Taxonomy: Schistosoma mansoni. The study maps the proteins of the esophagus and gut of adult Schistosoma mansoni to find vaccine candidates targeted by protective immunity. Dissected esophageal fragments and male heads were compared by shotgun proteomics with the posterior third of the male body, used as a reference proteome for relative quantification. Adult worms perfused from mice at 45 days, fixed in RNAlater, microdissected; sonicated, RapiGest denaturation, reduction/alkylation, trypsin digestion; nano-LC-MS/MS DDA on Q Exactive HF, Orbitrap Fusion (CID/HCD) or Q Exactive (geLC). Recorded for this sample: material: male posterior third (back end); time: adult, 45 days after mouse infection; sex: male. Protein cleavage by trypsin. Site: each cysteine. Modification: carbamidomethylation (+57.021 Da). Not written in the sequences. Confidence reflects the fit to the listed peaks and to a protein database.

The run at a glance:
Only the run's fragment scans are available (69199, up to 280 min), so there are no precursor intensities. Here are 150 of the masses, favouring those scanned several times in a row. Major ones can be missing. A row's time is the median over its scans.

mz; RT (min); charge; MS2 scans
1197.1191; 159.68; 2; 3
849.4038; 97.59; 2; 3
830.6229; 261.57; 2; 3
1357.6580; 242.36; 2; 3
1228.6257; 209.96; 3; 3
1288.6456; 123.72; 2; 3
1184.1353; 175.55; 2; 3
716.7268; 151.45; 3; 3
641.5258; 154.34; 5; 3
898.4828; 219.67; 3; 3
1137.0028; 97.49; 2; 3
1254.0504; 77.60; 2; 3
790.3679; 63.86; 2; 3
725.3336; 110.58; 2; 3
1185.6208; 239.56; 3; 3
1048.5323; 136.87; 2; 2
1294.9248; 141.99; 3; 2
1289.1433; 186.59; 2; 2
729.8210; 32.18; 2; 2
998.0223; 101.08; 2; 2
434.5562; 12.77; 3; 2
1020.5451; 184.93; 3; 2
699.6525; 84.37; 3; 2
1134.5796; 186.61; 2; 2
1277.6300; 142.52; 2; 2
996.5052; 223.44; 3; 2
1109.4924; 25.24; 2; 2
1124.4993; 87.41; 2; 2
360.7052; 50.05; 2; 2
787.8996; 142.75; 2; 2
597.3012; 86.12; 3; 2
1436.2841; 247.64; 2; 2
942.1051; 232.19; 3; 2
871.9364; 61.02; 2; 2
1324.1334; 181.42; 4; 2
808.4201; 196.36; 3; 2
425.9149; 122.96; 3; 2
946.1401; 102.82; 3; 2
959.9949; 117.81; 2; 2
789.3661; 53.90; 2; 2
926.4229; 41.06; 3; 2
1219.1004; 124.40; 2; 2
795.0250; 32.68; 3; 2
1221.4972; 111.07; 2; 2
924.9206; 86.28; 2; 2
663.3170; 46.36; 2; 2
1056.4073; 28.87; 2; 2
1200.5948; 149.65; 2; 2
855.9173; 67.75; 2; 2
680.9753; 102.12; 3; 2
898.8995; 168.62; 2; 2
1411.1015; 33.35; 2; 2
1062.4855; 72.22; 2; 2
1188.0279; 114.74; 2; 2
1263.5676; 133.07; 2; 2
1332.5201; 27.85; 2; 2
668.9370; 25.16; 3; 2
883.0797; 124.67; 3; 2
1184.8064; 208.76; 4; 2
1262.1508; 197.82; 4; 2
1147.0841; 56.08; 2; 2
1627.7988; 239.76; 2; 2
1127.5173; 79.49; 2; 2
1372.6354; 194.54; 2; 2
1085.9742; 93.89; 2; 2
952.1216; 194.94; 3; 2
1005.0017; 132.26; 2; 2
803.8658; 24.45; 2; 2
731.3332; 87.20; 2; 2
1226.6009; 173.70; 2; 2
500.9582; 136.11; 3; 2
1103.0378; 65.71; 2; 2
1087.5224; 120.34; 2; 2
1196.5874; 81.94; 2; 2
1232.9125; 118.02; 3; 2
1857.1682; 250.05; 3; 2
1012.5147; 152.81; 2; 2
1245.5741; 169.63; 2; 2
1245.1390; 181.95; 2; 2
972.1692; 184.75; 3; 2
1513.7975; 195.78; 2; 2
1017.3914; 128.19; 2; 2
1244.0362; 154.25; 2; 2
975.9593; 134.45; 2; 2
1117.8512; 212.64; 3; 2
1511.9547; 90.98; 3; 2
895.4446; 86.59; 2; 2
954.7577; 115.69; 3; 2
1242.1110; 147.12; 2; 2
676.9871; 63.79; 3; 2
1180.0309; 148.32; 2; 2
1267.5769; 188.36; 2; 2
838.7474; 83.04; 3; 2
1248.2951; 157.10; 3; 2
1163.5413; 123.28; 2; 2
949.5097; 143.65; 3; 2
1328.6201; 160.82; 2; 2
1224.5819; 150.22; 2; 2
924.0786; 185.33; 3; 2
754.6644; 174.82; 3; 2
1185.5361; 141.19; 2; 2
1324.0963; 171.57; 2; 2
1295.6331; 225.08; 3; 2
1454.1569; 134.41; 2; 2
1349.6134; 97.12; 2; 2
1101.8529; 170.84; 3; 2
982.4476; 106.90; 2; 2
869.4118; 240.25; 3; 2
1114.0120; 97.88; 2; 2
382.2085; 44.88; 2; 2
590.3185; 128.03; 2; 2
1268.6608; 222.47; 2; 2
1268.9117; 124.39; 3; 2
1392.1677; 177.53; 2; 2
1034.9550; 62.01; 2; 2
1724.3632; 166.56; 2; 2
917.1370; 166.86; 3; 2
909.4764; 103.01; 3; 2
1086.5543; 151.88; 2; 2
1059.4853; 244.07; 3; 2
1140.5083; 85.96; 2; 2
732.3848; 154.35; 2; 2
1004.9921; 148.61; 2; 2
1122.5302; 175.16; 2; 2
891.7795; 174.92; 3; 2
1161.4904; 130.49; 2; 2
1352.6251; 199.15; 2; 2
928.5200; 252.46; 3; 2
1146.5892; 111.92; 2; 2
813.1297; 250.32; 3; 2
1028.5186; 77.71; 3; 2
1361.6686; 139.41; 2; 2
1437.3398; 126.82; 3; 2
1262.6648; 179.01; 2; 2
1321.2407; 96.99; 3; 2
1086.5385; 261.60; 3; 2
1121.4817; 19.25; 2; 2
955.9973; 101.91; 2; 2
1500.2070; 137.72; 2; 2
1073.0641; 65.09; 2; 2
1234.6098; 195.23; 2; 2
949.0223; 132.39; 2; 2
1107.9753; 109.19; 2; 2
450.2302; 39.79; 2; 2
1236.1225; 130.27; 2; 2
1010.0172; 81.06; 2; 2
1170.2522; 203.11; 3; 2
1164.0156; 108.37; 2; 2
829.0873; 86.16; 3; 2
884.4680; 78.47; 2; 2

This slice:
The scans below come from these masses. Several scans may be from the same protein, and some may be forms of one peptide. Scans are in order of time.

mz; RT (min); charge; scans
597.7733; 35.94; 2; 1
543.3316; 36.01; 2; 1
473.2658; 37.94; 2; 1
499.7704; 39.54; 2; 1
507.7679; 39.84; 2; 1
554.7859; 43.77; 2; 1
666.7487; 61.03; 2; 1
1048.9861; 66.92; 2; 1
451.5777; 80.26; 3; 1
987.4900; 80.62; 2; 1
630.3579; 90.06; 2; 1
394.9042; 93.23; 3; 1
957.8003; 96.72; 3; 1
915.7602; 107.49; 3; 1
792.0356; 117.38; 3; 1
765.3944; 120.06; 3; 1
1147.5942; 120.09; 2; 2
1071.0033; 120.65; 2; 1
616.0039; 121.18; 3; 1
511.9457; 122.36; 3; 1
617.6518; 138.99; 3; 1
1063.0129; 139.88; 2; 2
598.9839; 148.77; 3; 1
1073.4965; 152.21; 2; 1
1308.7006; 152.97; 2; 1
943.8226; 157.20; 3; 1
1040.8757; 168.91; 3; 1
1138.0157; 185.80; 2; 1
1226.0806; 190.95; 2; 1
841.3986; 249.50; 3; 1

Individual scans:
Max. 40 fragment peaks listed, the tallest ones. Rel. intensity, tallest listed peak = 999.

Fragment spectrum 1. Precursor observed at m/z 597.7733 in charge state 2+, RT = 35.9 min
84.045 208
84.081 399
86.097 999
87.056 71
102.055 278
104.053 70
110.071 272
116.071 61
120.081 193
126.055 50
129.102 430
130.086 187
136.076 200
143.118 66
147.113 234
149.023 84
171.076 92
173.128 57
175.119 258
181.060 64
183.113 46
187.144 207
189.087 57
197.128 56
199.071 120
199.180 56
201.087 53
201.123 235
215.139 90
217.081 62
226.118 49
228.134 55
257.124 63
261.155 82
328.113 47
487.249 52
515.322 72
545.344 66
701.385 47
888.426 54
Ranking:
* MDSNSDGVLTR	0.60
* LSYNNNNNNK	0.05
Marked peaks (first sequence):
imm(L/I): 86.097
imm(N): 87.056
imm(M): 104.053
y1: 175.119
y5: 545.344

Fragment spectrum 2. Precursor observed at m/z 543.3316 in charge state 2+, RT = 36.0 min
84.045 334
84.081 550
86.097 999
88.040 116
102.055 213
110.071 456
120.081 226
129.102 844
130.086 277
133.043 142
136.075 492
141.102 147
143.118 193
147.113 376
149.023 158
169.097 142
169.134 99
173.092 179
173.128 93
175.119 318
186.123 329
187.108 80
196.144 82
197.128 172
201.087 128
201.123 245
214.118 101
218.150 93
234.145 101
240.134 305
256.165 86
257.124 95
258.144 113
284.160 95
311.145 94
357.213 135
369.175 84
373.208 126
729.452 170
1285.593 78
Ranking:
* EKVPVSIVSK	0.90
Marked peaks:
imm(E-H2O): 84.045
imm(K-NH3): 84.081
imm(L/I): 86.097
a1: 102.055
y1-H2O: 129.102
y1-NH3: 130.086
y1: 147.113
y2: 234.145
b2-H2O: 240.134
b2: 258.144
int. PVS: 284.160
b3: 357.213
y7: 729.452

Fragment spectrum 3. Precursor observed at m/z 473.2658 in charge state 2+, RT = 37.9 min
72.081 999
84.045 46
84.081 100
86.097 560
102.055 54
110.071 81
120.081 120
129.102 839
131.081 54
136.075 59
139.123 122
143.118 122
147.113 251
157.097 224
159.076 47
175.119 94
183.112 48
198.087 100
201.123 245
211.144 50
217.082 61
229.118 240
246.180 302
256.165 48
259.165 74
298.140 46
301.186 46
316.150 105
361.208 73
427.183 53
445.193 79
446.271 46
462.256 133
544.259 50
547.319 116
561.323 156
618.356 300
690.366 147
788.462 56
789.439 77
Ranking:
* GVVEVTDVK	0.99
Marked peaks:
imm(V): 72.081
imm(E-H2O): 84.045
imm(K-NH3): 84.081
imm(E): 102.055
a2: 129.102
y1: 147.113
b2: 157.097
int. VT-H2O: 183.112
int. VT: 201.123
int. TD: 217.082
int. VE: 229.118
y2: 246.180
b3: 256.165
int. VTD-H2O: 298.140
int. VTD: 316.150
y3: 361.208
int. EVTD: 445.193
y4: 462.256
y5: 561.323
y6: 690.366
y7: 789.439
Apparently also in the isolation window: ASGIATLASR (2+, m/z 473.77): b2 159.076, y1 175.119, y4 446.271, y5 547.319, y6 618.356, y8 788.462

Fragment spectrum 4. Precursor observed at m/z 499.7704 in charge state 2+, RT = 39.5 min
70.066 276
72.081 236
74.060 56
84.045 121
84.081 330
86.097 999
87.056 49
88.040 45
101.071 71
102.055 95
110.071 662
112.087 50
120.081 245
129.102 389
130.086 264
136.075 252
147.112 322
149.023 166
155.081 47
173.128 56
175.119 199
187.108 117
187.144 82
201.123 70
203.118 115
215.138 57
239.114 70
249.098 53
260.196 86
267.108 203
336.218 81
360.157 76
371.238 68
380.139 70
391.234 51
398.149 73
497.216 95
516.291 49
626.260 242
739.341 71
Ranking:
* HEMVEIIK	0.99
Marked peaks:
imm(V): 72.081
imm(E-H2O): 84.045
imm(K-NH3): 84.081
imm(L/I): 86.097
imm(E): 102.055
imm(H): 110.071
y1-H2O: 129.102
y1-NH3: 130.086
y1: 147.112
a2: 239.114
b2-H2O: 249.098
y2: 260.196
b2: 267.108
int. EMV: 360.157
b3-H2O: 380.139
b3: 398.149
b4: 497.216
b5: 626.260
b6: 739.341

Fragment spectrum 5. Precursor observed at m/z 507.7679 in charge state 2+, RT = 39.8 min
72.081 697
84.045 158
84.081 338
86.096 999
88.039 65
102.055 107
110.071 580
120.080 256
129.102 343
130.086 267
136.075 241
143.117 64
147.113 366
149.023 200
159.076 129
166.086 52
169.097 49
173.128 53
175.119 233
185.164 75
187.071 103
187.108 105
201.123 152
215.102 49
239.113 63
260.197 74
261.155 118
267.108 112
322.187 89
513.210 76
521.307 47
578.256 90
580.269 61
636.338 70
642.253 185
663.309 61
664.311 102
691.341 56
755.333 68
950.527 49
Compared with scan 4, this peptide measures about 16.00 Da heavier. Recurring here: scan 4's b2, y1 and y2. Shifted by that mass: that scan's b4 to 513.210, b5 to 642.253, b6 to 755.333.
Ranking:
* HEM(+15.99)VEIIK	0.99
Marked peaks:
imm(V): 72.081
imm(E-H2O): 84.045
imm(K-NH3): 84.081
imm(L/I): 86.096
imm(E): 102.055
imm(H): 110.071
y1-H2O: 129.102
y1-NH3: 130.086
y1: 147.113
a2: 239.113
y2: 260.197
b2: 267.108
b4: 513.210
b5-CH4SO: 578.256
b5: 642.253
b6-CH4SO: 691.341
b6: 755.333

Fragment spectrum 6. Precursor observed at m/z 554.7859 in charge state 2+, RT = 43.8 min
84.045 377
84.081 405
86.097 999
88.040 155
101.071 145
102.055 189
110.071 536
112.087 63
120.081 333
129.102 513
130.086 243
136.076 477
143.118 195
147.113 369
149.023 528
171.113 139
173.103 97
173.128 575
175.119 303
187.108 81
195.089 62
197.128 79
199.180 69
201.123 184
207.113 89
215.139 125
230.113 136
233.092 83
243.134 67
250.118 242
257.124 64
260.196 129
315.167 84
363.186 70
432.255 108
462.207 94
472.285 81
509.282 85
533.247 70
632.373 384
Ranking:
* NYVQQITDK	0.90
Marked peaks:
imm(Q-NH3): 84.045
imm(K-NH3): 84.081
imm(L/I): 86.097
imm(D): 88.040
imm(Q): 101.071
y1-H2O: 129.102
y1-NH3: 130.086
imm(Y): 136.076
y1: 147.113
a2: 250.118
y3: 363.186

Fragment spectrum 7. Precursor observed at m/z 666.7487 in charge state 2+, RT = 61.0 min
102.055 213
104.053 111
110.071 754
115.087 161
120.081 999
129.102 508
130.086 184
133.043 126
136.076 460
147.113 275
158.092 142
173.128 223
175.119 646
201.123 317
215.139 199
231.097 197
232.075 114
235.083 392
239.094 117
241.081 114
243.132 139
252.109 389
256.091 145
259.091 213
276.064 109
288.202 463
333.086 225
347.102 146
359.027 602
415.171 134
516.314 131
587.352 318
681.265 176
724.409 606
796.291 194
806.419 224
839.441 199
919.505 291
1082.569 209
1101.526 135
Ranking:
* EEFMDGCMADK	0.90
Marked peaks:
a1: 102.055
imm(M): 104.053
imm(F): 120.081
y1-H2O: 129.102
y1-NH3: 130.086
imm(C(cam)): 133.043
y1: 147.113
a2: 231.097
b2-H2O: 241.081
b2: 259.091
int. DGC: 333.086
y6: 681.265
y7: 796.291
Apparently also in the isolation window: NHYICSVLATR (2+, m/z 667.34): y1 175.119, b2 252.109, b3 415.171, y7 806.419, y8 919.505, y9 1082.569

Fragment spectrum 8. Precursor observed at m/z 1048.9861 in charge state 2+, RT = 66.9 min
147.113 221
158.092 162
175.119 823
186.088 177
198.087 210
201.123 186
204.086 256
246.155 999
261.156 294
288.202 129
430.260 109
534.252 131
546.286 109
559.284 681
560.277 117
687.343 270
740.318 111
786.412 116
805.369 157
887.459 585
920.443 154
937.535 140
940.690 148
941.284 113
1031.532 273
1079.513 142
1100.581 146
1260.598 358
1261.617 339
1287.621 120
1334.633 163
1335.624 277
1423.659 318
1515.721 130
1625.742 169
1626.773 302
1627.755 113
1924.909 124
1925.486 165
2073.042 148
Ranking:
* NAAGSATTYCNVTVQPTDAR	0.99
Marked peaks:
a2: 158.092
y1: 175.119
b2: 186.088
int. VT: 201.123
y2: 246.155
y5: 559.284
y6: 687.343
y7: 786.412
y8: 887.459
y10: 1100.581
y11: 1260.598
y12: 1423.659
y14: 1625.742

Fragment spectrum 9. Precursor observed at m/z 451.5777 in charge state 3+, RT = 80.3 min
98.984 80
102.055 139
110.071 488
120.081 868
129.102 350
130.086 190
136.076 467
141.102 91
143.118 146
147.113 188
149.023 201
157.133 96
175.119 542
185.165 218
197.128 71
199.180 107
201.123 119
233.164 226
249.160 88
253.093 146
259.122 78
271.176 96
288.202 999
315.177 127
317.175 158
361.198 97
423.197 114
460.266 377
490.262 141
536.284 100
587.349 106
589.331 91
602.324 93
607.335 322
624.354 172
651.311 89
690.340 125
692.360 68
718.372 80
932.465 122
Ranking:
* IGIHDVEVSDIR	0.99
Marked peaks:
imm(E): 102.055
imm(H): 110.071
a2: 143.118
y1: 175.119
y2-NH3: 271.176
y2: 288.202
int. GIHD: 423.197
y4: 490.262
b5: 536.284
y5: 589.331
y6: 718.372
y8: 932.465

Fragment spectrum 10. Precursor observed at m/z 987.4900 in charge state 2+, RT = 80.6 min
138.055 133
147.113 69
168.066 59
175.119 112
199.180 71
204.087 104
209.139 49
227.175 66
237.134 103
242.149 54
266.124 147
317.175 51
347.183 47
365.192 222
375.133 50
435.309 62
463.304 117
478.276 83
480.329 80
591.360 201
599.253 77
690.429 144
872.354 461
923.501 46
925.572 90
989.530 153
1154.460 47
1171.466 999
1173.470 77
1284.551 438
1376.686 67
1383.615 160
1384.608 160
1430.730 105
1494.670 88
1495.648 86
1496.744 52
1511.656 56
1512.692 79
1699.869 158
Ranking:
* LIVHQVIPSDSGEYTCR	0.99
Marked peaks:
y1: 175.119
a2: 199.180
int. VH-CO: 209.139
b2: 227.175
int. VH: 237.134
int. HQ: 266.124
int. VHQ: 365.192
a4: 435.309
b4: 463.304
int. IVHQ: 478.276
b5: 591.360
y4: 599.253
b6: 690.429
y7: 872.354
y10: 1171.466
y11: 1284.551
y12: 1383.615
y12 M+1: 1384.608

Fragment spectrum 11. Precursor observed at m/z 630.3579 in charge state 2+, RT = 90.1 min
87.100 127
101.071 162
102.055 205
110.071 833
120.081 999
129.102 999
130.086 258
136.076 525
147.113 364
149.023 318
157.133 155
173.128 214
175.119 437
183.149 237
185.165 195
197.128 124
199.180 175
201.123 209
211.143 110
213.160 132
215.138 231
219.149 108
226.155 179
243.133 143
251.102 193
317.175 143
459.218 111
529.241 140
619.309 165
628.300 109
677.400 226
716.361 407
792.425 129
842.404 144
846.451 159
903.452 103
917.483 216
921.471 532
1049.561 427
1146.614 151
Ranking:
* LPKEDLEFLR	0.90
Marked peaks:
imm(E): 102.055
imm(F): 120.081
y1: 175.119
a2: 183.149
b2: 211.143
y5: 677.400
y6: 792.425
y7-H2O: 903.452
y7: 921.471
y8: 1049.561
y9: 1146.614

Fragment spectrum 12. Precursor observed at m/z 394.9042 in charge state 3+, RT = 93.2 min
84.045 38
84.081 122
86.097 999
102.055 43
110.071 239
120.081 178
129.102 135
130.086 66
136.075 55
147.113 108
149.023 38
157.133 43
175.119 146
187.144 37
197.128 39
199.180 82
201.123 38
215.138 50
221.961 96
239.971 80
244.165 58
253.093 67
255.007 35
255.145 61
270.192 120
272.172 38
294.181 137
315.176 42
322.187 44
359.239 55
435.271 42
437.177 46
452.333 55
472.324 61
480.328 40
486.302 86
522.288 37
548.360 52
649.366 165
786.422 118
Ranking:
* ILGLHYTIPR	0.99
Marked peaks:
imm(L/I): 86.097
imm(H): 110.071
imm(Y): 136.075
y1: 175.119
int. TI-CO: 187.144
int. TI-H2O: 197.128
a2: 199.180
int. TI: 215.138
y2-NH3: 255.145
y2: 272.172
y4: 486.302
y5: 649.366
y6: 786.422

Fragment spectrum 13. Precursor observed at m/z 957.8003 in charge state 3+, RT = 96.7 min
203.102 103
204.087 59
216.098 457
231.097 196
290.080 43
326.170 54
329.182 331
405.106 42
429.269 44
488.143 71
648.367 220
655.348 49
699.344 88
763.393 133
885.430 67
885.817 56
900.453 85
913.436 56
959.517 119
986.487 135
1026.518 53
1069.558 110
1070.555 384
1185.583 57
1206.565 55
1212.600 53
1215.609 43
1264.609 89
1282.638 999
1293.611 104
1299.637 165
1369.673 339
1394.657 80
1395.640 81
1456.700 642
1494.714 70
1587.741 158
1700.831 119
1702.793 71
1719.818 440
Ranking:
* TELTTDIYSKPEVTSGYTTETEHIR	0.90
Marked peaks:
a2: 203.102
b2: 231.097
b3-H2O: 326.170
y5: 655.348
y7: 885.430
y8: 986.487
y10: 1206.565
y22^2+: 1264.609
y11: 1293.611
y12: 1394.657
y15-NH3: 1702.793
y15: 1719.818
Apparently also in the isolation window: SQLMSSPDLGHDLSSVSR (2+, m/z 958.46): b2 216.098, b3 329.182, y6 648.367, y7 763.393, y8 900.453, y10 1070.555, y11 1185.583, y12 1282.638, y13 1369.673, y14 1456.700, y15 1587.741, y16 1700.831

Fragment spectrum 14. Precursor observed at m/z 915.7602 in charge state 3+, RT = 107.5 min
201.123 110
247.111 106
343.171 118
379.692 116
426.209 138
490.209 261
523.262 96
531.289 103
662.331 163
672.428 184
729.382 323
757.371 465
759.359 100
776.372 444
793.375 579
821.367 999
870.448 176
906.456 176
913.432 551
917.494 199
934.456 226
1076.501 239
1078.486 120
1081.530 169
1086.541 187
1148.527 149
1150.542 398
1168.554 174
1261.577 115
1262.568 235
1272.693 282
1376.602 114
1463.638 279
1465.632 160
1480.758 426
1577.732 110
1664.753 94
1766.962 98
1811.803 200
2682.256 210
Ranking: not identified
Seems to contain ions of: RGEM(+15.99)PPHIFSISDNAYHNMLQDR (3+, m/z 915.43): b3 343.171, b4 490.209, y4 531.289, y5 662.331, y6 776.372, b7 821.367, y7 913.432, b8 934.456, y8 1076.501, b9 1081.530, b10 1168.554, y10 1261.577, y11 1376.602, y12 1463.638

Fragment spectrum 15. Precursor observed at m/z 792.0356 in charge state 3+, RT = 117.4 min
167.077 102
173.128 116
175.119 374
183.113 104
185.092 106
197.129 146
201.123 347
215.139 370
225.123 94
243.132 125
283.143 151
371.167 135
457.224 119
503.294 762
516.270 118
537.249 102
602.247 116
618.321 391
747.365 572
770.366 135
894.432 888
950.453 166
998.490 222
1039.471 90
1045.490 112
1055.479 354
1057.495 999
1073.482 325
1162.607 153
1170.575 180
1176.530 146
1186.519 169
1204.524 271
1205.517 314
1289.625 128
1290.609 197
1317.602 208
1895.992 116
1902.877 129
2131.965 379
Ranking:
* ELTQSDRNEMIYFEDSGIAR	0.99
Marked peaks:
y1: 175.119
a2: 215.139
b2-H2O: 225.123
b2: 243.132
y5: 503.294
b9^2+: 537.249
y6: 618.321
y7: 747.365
y8: 894.432
y9-H2O: 1039.471
a9: 1045.490
b9-H2O: 1055.479
y9: 1057.495
b9: 1073.482
y10: 1170.575
a10: 1176.530
b10-H2O: 1186.519
b10: 1204.524
b10 M+1: 1205.517
b11: 1317.602
y16: 1902.877
y18: 2131.965

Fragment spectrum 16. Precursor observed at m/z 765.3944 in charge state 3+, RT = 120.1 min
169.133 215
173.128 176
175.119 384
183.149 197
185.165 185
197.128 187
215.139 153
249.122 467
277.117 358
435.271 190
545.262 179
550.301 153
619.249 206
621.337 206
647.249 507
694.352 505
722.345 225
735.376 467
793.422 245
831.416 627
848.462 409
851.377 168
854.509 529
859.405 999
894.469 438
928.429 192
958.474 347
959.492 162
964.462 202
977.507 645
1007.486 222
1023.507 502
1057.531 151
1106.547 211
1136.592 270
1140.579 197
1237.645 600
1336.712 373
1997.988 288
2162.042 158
Ranking:
* VLHDAEGHVVTLETVSGEVFR	0.99
Marked peaks:
y1: 175.119
a2: 185.165
int. TL-H2O: 197.128
int. TL: 215.139
y4: 550.301
y6: 694.352
b7: 722.345
y7: 793.422
a8: 831.416
b8: 859.405
y8: 894.469
b9: 958.474
y18-NH3^2+: 964.462
y9: 1023.507
b10: 1057.531
y10: 1136.592
b11-H2O: 1140.579
y11: 1237.645
y12: 1336.712

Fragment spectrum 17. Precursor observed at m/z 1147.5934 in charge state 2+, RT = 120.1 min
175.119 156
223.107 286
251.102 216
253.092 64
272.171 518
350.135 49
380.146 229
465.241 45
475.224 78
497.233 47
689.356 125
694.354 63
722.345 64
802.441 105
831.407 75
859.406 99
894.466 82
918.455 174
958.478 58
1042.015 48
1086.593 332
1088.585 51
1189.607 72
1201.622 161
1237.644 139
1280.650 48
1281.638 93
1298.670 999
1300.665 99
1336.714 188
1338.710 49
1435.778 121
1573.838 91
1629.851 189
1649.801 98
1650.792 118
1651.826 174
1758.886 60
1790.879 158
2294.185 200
The same neutral mass as scan 16, at another charge and at about the same time. The peaks in common include scan 16's b7, b8, b9, y1, y6, y8, y11 and y12.
Ranking:
* VLHDAEGHVVTLETVSGEVFR	0.99
Marked peaks:
y1: 175.119
b4: 465.241
y6: 694.354
b7: 722.345
a8: 831.407
b8: 859.406
y8: 894.466
b9: 958.478
y11: 1237.644
y12: 1336.714
y13: 1435.778
y15: 1629.851
y16: 1758.886
precursor: 2294.185

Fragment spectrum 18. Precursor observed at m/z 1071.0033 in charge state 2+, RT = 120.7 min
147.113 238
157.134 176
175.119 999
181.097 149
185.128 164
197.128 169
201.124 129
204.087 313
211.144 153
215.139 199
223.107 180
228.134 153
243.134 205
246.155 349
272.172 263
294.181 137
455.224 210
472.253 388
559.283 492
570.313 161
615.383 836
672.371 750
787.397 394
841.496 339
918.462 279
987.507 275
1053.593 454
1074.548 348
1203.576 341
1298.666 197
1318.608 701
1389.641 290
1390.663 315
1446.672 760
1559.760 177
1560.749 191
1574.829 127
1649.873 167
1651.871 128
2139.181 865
Ranking:
* AIYSM(+15.99)LGADESTVDLSPEAR	0.99
Marked peaks:
a2: 157.134
y1: 175.119
b2: 185.128
int. TV: 201.124
y2: 246.155
y4-NH3: 455.224
y4: 472.253
y5: 559.283
y6: 672.371
y7: 787.397
y9: 987.507
y10: 1074.548
y11: 1203.576
y12: 1318.608
y13: 1389.641
y14: 1446.672
y15: 1559.760

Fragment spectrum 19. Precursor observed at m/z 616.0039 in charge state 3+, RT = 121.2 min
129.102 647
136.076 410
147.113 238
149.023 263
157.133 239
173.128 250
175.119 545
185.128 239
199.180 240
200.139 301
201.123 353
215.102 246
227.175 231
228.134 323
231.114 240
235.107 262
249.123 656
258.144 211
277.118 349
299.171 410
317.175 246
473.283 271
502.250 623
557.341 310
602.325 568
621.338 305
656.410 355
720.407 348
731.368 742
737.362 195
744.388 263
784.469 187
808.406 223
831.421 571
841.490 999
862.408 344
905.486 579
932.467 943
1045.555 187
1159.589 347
Ranking:
* EFLLAINITSGGKPEEK	0.99
Marked peaks:
y1-H2O: 129.102
y1: 147.113
a2: 249.123
y2-H2O: 258.144
b2: 277.118
int. AIN: 299.171
y4: 502.250
y7: 744.388
y8: 831.421
y9: 932.467
y10: 1045.555
y11: 1159.589
Apparently also in the isolation window: AKLESTLDEMEENLAR (3+, m/z 616.97): y1 175.119, b2 200.139, y4 473.283, y5 602.325, y6 731.368, y7 862.408

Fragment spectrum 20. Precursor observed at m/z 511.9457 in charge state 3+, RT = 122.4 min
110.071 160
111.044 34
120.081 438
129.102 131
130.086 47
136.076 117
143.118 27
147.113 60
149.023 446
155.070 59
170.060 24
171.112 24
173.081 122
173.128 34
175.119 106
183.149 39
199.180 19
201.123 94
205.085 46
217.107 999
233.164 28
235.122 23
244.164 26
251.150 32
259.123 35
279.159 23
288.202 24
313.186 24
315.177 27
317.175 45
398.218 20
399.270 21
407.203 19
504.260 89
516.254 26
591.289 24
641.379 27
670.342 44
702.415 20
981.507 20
Ranking:
* LFLHVYGLSPTMR	0.90
Marked peaks:
imm(H): 110.071
imm(F): 120.081
imm(Y): 136.076
y1: 175.119
a2: 233.164
int. FLH: 398.218
y3: 407.203
y4: 504.260
y5: 591.289

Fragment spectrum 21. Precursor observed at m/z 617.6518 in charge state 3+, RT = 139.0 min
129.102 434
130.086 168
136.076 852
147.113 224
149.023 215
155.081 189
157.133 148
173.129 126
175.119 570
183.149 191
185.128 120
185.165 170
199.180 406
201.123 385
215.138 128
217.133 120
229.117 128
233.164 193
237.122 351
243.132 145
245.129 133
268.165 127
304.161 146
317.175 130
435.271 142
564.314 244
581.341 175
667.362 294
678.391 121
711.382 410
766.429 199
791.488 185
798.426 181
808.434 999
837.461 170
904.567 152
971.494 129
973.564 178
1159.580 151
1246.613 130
Ranking:
* PGILSHSTSYPFEFLR	0.99
Marked peaks:
imm(Y): 136.076
b2: 155.081
int. LS-CO: 173.129
y1: 175.119
int. LS: 201.123
int. PF-CO: 217.133
int. PF: 245.129
b3: 268.165
y3: 435.271
y4: 564.314
y5: 711.382
y6: 808.434
y7: 971.494
y9: 1159.580
y10: 1246.613

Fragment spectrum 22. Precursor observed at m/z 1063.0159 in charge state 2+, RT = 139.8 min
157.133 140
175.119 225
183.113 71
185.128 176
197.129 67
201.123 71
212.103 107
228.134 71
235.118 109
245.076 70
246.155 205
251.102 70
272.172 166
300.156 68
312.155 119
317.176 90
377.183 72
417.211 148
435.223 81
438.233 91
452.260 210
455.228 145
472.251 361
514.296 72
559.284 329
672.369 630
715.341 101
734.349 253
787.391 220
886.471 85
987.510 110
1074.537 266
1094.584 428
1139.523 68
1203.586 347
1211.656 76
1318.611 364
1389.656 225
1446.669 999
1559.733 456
Compared with scan 18, this peptide measures about 15.97 Da lighter. Recurring here: that scan's y6, y7, y9, y10, y11, y12, y13 and y14.
Ranking:
* AIYSMLGADESTVDLSPEAR	0.90
Marked peaks:
a2: 157.133
y1: 175.119
int. TV-H2O: 183.113
b2: 185.128
int. TV: 201.123
int. DE: 245.076
y2: 246.155
int. YS: 251.102
b4-H2O: 417.211
b4: 435.223
y4-NH3: 455.228
y4: 472.251
y5: 559.284
y6: 672.369
y7: 787.391
y8: 886.471
y9: 987.510
y10: 1074.537
y11: 1203.586
y12: 1318.611
y13: 1389.656
y14: 1446.669

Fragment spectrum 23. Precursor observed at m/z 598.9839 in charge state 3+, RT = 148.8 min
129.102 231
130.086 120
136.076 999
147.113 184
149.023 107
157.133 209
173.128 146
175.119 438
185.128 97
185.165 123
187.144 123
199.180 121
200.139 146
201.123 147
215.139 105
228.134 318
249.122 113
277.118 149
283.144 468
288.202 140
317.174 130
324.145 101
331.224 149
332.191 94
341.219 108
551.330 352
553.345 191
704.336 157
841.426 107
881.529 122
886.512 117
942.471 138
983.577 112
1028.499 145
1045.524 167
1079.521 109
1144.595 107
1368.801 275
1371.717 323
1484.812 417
Ranking:
* YFLNLVLLDEEDRR	0.99
Marked peaks:
imm(Y): 136.076
y1: 175.119
int. LN-CO: 200.139
int. LN: 228.134
a2: 283.144
y2: 331.224
int. LNL: 341.219
y5: 704.336
y8-NH3: 1028.499
y8: 1045.524
y9: 1144.595
y11: 1371.717
y12: 1484.812

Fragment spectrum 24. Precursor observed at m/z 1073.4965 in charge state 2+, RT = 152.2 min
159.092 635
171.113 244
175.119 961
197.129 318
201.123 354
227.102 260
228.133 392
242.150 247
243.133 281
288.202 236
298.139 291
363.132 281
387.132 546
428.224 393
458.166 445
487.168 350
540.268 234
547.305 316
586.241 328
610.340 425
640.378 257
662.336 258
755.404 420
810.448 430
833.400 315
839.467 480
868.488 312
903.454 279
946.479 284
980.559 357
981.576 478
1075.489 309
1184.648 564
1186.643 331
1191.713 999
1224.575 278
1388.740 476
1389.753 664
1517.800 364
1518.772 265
Ranking:
* LEWAFQM(+15.99)YDINGN(+0.98)GTIEK	0.75
* LEWAFQM(+15.99)YDIN(+0.98)GNGTIEK	0.05
Marked peaks (first sequence):
imm(W): 159.092
b2: 243.133
y5: 547.305
y6: 662.336
y8: 833.400
y9: 946.479
y11: 1224.575

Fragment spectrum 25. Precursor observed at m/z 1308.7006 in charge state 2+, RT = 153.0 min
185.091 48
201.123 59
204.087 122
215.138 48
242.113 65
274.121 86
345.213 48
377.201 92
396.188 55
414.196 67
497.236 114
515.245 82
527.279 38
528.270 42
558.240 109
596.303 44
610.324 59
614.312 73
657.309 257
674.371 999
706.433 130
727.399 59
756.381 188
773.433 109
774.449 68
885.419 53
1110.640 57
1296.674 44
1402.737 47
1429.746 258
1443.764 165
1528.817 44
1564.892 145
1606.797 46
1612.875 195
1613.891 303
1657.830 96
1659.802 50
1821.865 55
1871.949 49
Ranking:
* TISSGSIVTIEVPETTEVVPTVTEK	0.90
Marked peaks:
int. IS: 201.123
b2: 215.138
y3: 377.201
b6-H2O: 515.245
int. PETTE: 558.240
int. PETTEV: 657.309
y6: 674.371
b8-H2O: 727.399
y14-NH3^2+: 756.381
y7: 773.433
y13: 1429.746
y14: 1528.817
y15: 1657.830
y17: 1871.949

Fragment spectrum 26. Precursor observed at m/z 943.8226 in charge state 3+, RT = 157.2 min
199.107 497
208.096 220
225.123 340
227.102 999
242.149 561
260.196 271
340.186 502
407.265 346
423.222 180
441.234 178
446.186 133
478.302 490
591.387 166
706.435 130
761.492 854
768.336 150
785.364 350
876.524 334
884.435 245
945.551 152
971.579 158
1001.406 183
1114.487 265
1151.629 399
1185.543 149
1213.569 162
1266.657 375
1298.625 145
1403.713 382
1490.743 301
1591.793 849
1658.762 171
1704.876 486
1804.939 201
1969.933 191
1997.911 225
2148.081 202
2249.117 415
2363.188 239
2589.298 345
Ranking: no confident match

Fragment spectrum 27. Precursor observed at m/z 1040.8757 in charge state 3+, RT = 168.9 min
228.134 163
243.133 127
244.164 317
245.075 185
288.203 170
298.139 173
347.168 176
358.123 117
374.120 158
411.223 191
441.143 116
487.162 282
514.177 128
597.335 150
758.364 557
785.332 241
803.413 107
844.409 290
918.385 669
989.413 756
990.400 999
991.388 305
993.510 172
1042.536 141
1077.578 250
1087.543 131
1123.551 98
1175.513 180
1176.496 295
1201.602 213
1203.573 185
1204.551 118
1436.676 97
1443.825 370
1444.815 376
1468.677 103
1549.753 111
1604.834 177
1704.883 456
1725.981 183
Ranking:
* GPLPWSPTEAGPIITCPGVLHLQEGQPIR	0.50
Marked peaks:
y2: 288.203
y9: 1077.578
y13: 1443.825
y15: 1704.883

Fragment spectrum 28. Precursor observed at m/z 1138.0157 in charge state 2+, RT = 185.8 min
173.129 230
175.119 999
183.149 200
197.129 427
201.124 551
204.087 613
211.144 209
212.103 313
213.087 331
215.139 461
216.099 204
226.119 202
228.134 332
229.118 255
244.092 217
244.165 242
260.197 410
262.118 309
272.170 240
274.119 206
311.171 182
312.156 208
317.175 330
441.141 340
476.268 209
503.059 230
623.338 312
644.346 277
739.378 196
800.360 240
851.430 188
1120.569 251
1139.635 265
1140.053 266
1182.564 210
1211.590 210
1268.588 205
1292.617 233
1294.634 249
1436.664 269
Ranking: unknown

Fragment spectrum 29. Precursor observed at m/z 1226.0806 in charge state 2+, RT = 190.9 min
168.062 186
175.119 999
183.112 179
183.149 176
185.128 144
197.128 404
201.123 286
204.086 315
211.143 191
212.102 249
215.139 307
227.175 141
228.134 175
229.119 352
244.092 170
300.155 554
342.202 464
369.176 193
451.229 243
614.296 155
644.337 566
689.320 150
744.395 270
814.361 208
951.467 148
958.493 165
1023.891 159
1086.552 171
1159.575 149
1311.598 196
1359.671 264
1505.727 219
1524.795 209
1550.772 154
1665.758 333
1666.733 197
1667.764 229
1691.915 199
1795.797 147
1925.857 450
Ranking:
* LLDLAMECFNSAENVIQQAER	0.90
Marked peaks:
y1: 175.119
b2: 227.175
int. DLA: 300.155
b3: 342.202
y5-NH3: 614.296
y6: 744.395
y9: 1086.552
y13: 1505.727
y14: 1665.758
y16: 1925.857

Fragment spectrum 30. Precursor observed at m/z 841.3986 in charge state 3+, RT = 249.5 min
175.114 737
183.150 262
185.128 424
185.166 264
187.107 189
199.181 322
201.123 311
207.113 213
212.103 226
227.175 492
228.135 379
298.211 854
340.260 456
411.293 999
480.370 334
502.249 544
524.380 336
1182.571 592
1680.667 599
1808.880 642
Ranking: unassigned

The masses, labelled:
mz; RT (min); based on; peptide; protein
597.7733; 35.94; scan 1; MDSNSDGVLTR (uncertain); Putative neuronal calcium sensor (A0A3Q0KH73), if the peptide is right
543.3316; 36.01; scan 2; EKVPVSIVSK; Nesprin-1 (A0A5K4FED1)
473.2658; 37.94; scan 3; GVVEVTDVK; Nesprin-1 (A0A5K4FED1)
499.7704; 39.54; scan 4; HEMVEIIK; Putative neuronal calcium sensor (A0A3Q0KH73)
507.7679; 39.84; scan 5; HEM(+15.99)VEIIK; Putative neuronal calcium sensor (A0A3Q0KH73)
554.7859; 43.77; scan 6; NYVQQITDK; Putative vacuolar protein sorting 26, vps26 (A0A3Q0KV94)
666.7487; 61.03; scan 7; EEFMDGCMADK; Putative neuronal calcium sensor (A0A3Q0KH73)
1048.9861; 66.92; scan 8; NAAGSATTYCNVTVQPTDAR; Nesprin-1 (A0A5K4FED1)
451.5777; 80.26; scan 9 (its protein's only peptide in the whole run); IGIHDVEVSDIR; Cytoplasmic dynein intermediate chain 2, (Dhic-2), putative (A0A3Q0KTS9) (rests on one peptide)
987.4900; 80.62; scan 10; LIVHQVIPSDSGEYTCR; Nesprin-1 (A0A5K4FED1)
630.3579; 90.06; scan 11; LPKEDLEFLR; Putative neuronal calcium sensor (A0A3Q0KH73)
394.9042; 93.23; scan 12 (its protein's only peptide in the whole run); ILGLHYTIPR; non-specific serine/threonine protein kinase (A0A3Q0KCJ4) (rests on one peptide)
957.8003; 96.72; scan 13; TELTTDIYSKPEVTSGYTTETEHIR; Nesprin-1 (A0A5K4FED1)
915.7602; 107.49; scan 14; unlabelled; -
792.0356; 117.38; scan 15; ELTQSDRNEMIYFEDSGIAR; Nesprin-1 (A0A5K4FED1)
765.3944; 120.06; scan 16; VLHDAEGHVVTLETVSGEVFR; Small nuclear ribonucleoprotein Sm D3 (Q4JHT3)
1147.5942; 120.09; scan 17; VLHDAEGHVVTLETVSGEVFR; Small nuclear ribonucleoprotein Sm D3 (Q4JHT3)
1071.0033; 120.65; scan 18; AIYSM(+15.99)LGADESTVDLSPEAR; Putative neuronal calcium sensor (A0A3Q0KH73)
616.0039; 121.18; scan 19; EFLLAINITSGGKPEEK; Putative neuronal calcium sensor (A0A3Q0KH73)
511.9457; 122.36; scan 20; LFLHVYGLSPTMR; Putative vacuolar protein sorting 26, vps26 (A0A3Q0KV94)
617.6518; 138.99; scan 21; PGILSHSTSYPFEFLR; Putative vacuolar protein sorting 26, vps26 (A0A3Q0KV94)
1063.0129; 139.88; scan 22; AIYSMLGADESTVDLSPEAR; Putative neuronal calcium sensor (A0A3Q0KH73)
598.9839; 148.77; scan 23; YFLNLVLLDEEDRR; Putative vacuolar protein sorting 26, vps26 (A0A3Q0KV94)
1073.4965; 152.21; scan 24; LEWAFQM(+15.99)YDINGN(+0.98)GTIEK (uncertain); Putative neuronal calcium sensor (A0A3Q0KH73), if the peptide is right
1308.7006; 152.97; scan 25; TISSGSIVTIEVPETTEVVPTVTEK; Nesprin-1 (A0A5K4FED1)
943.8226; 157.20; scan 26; unlabelled; -
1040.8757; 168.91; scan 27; GPLPWSPTEAGPIITCPGVLHLQEGQPIR (uncertain); Nesprin-1 (A0A5K4FED1), if the peptide is right
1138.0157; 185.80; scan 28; unlabelled; -
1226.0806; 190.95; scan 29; LLDLAMECFNSAENVIQQAER; Nesprin-1 (A0A5K4FED1)
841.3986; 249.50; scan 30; unlabelled; -

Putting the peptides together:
- Scans 2, 3, 8, 10, 13, 15, 25 and 29: 8 peptides of Nesprin-1 (A0A5K4FED1). These scans cover residues 135-155, 1474-1493, 2163-2187, 4542-4578, 4595-4619 and 5583-5601 of its 5676 residues. Scan 27 may belong here too.
- Scans 4, 5, 7, 11, 18, 19 and 22: 5 peptides of Putative neuronal calcium sensor (A0A3Q0KH73). These scans cover residues 11-20, 87-103, 122-149 and 168-178 of its 191 residues. Scans 1 and 24 may belong here too.
- Scans 6, 20, 21 and 23: 4 peptides of Putative vacuolar protein sorting 26, vps26 (A0A3Q0KV94). These scans cover residues 96-111, 248-260, 270-283 and 302-310 of its 445 residues.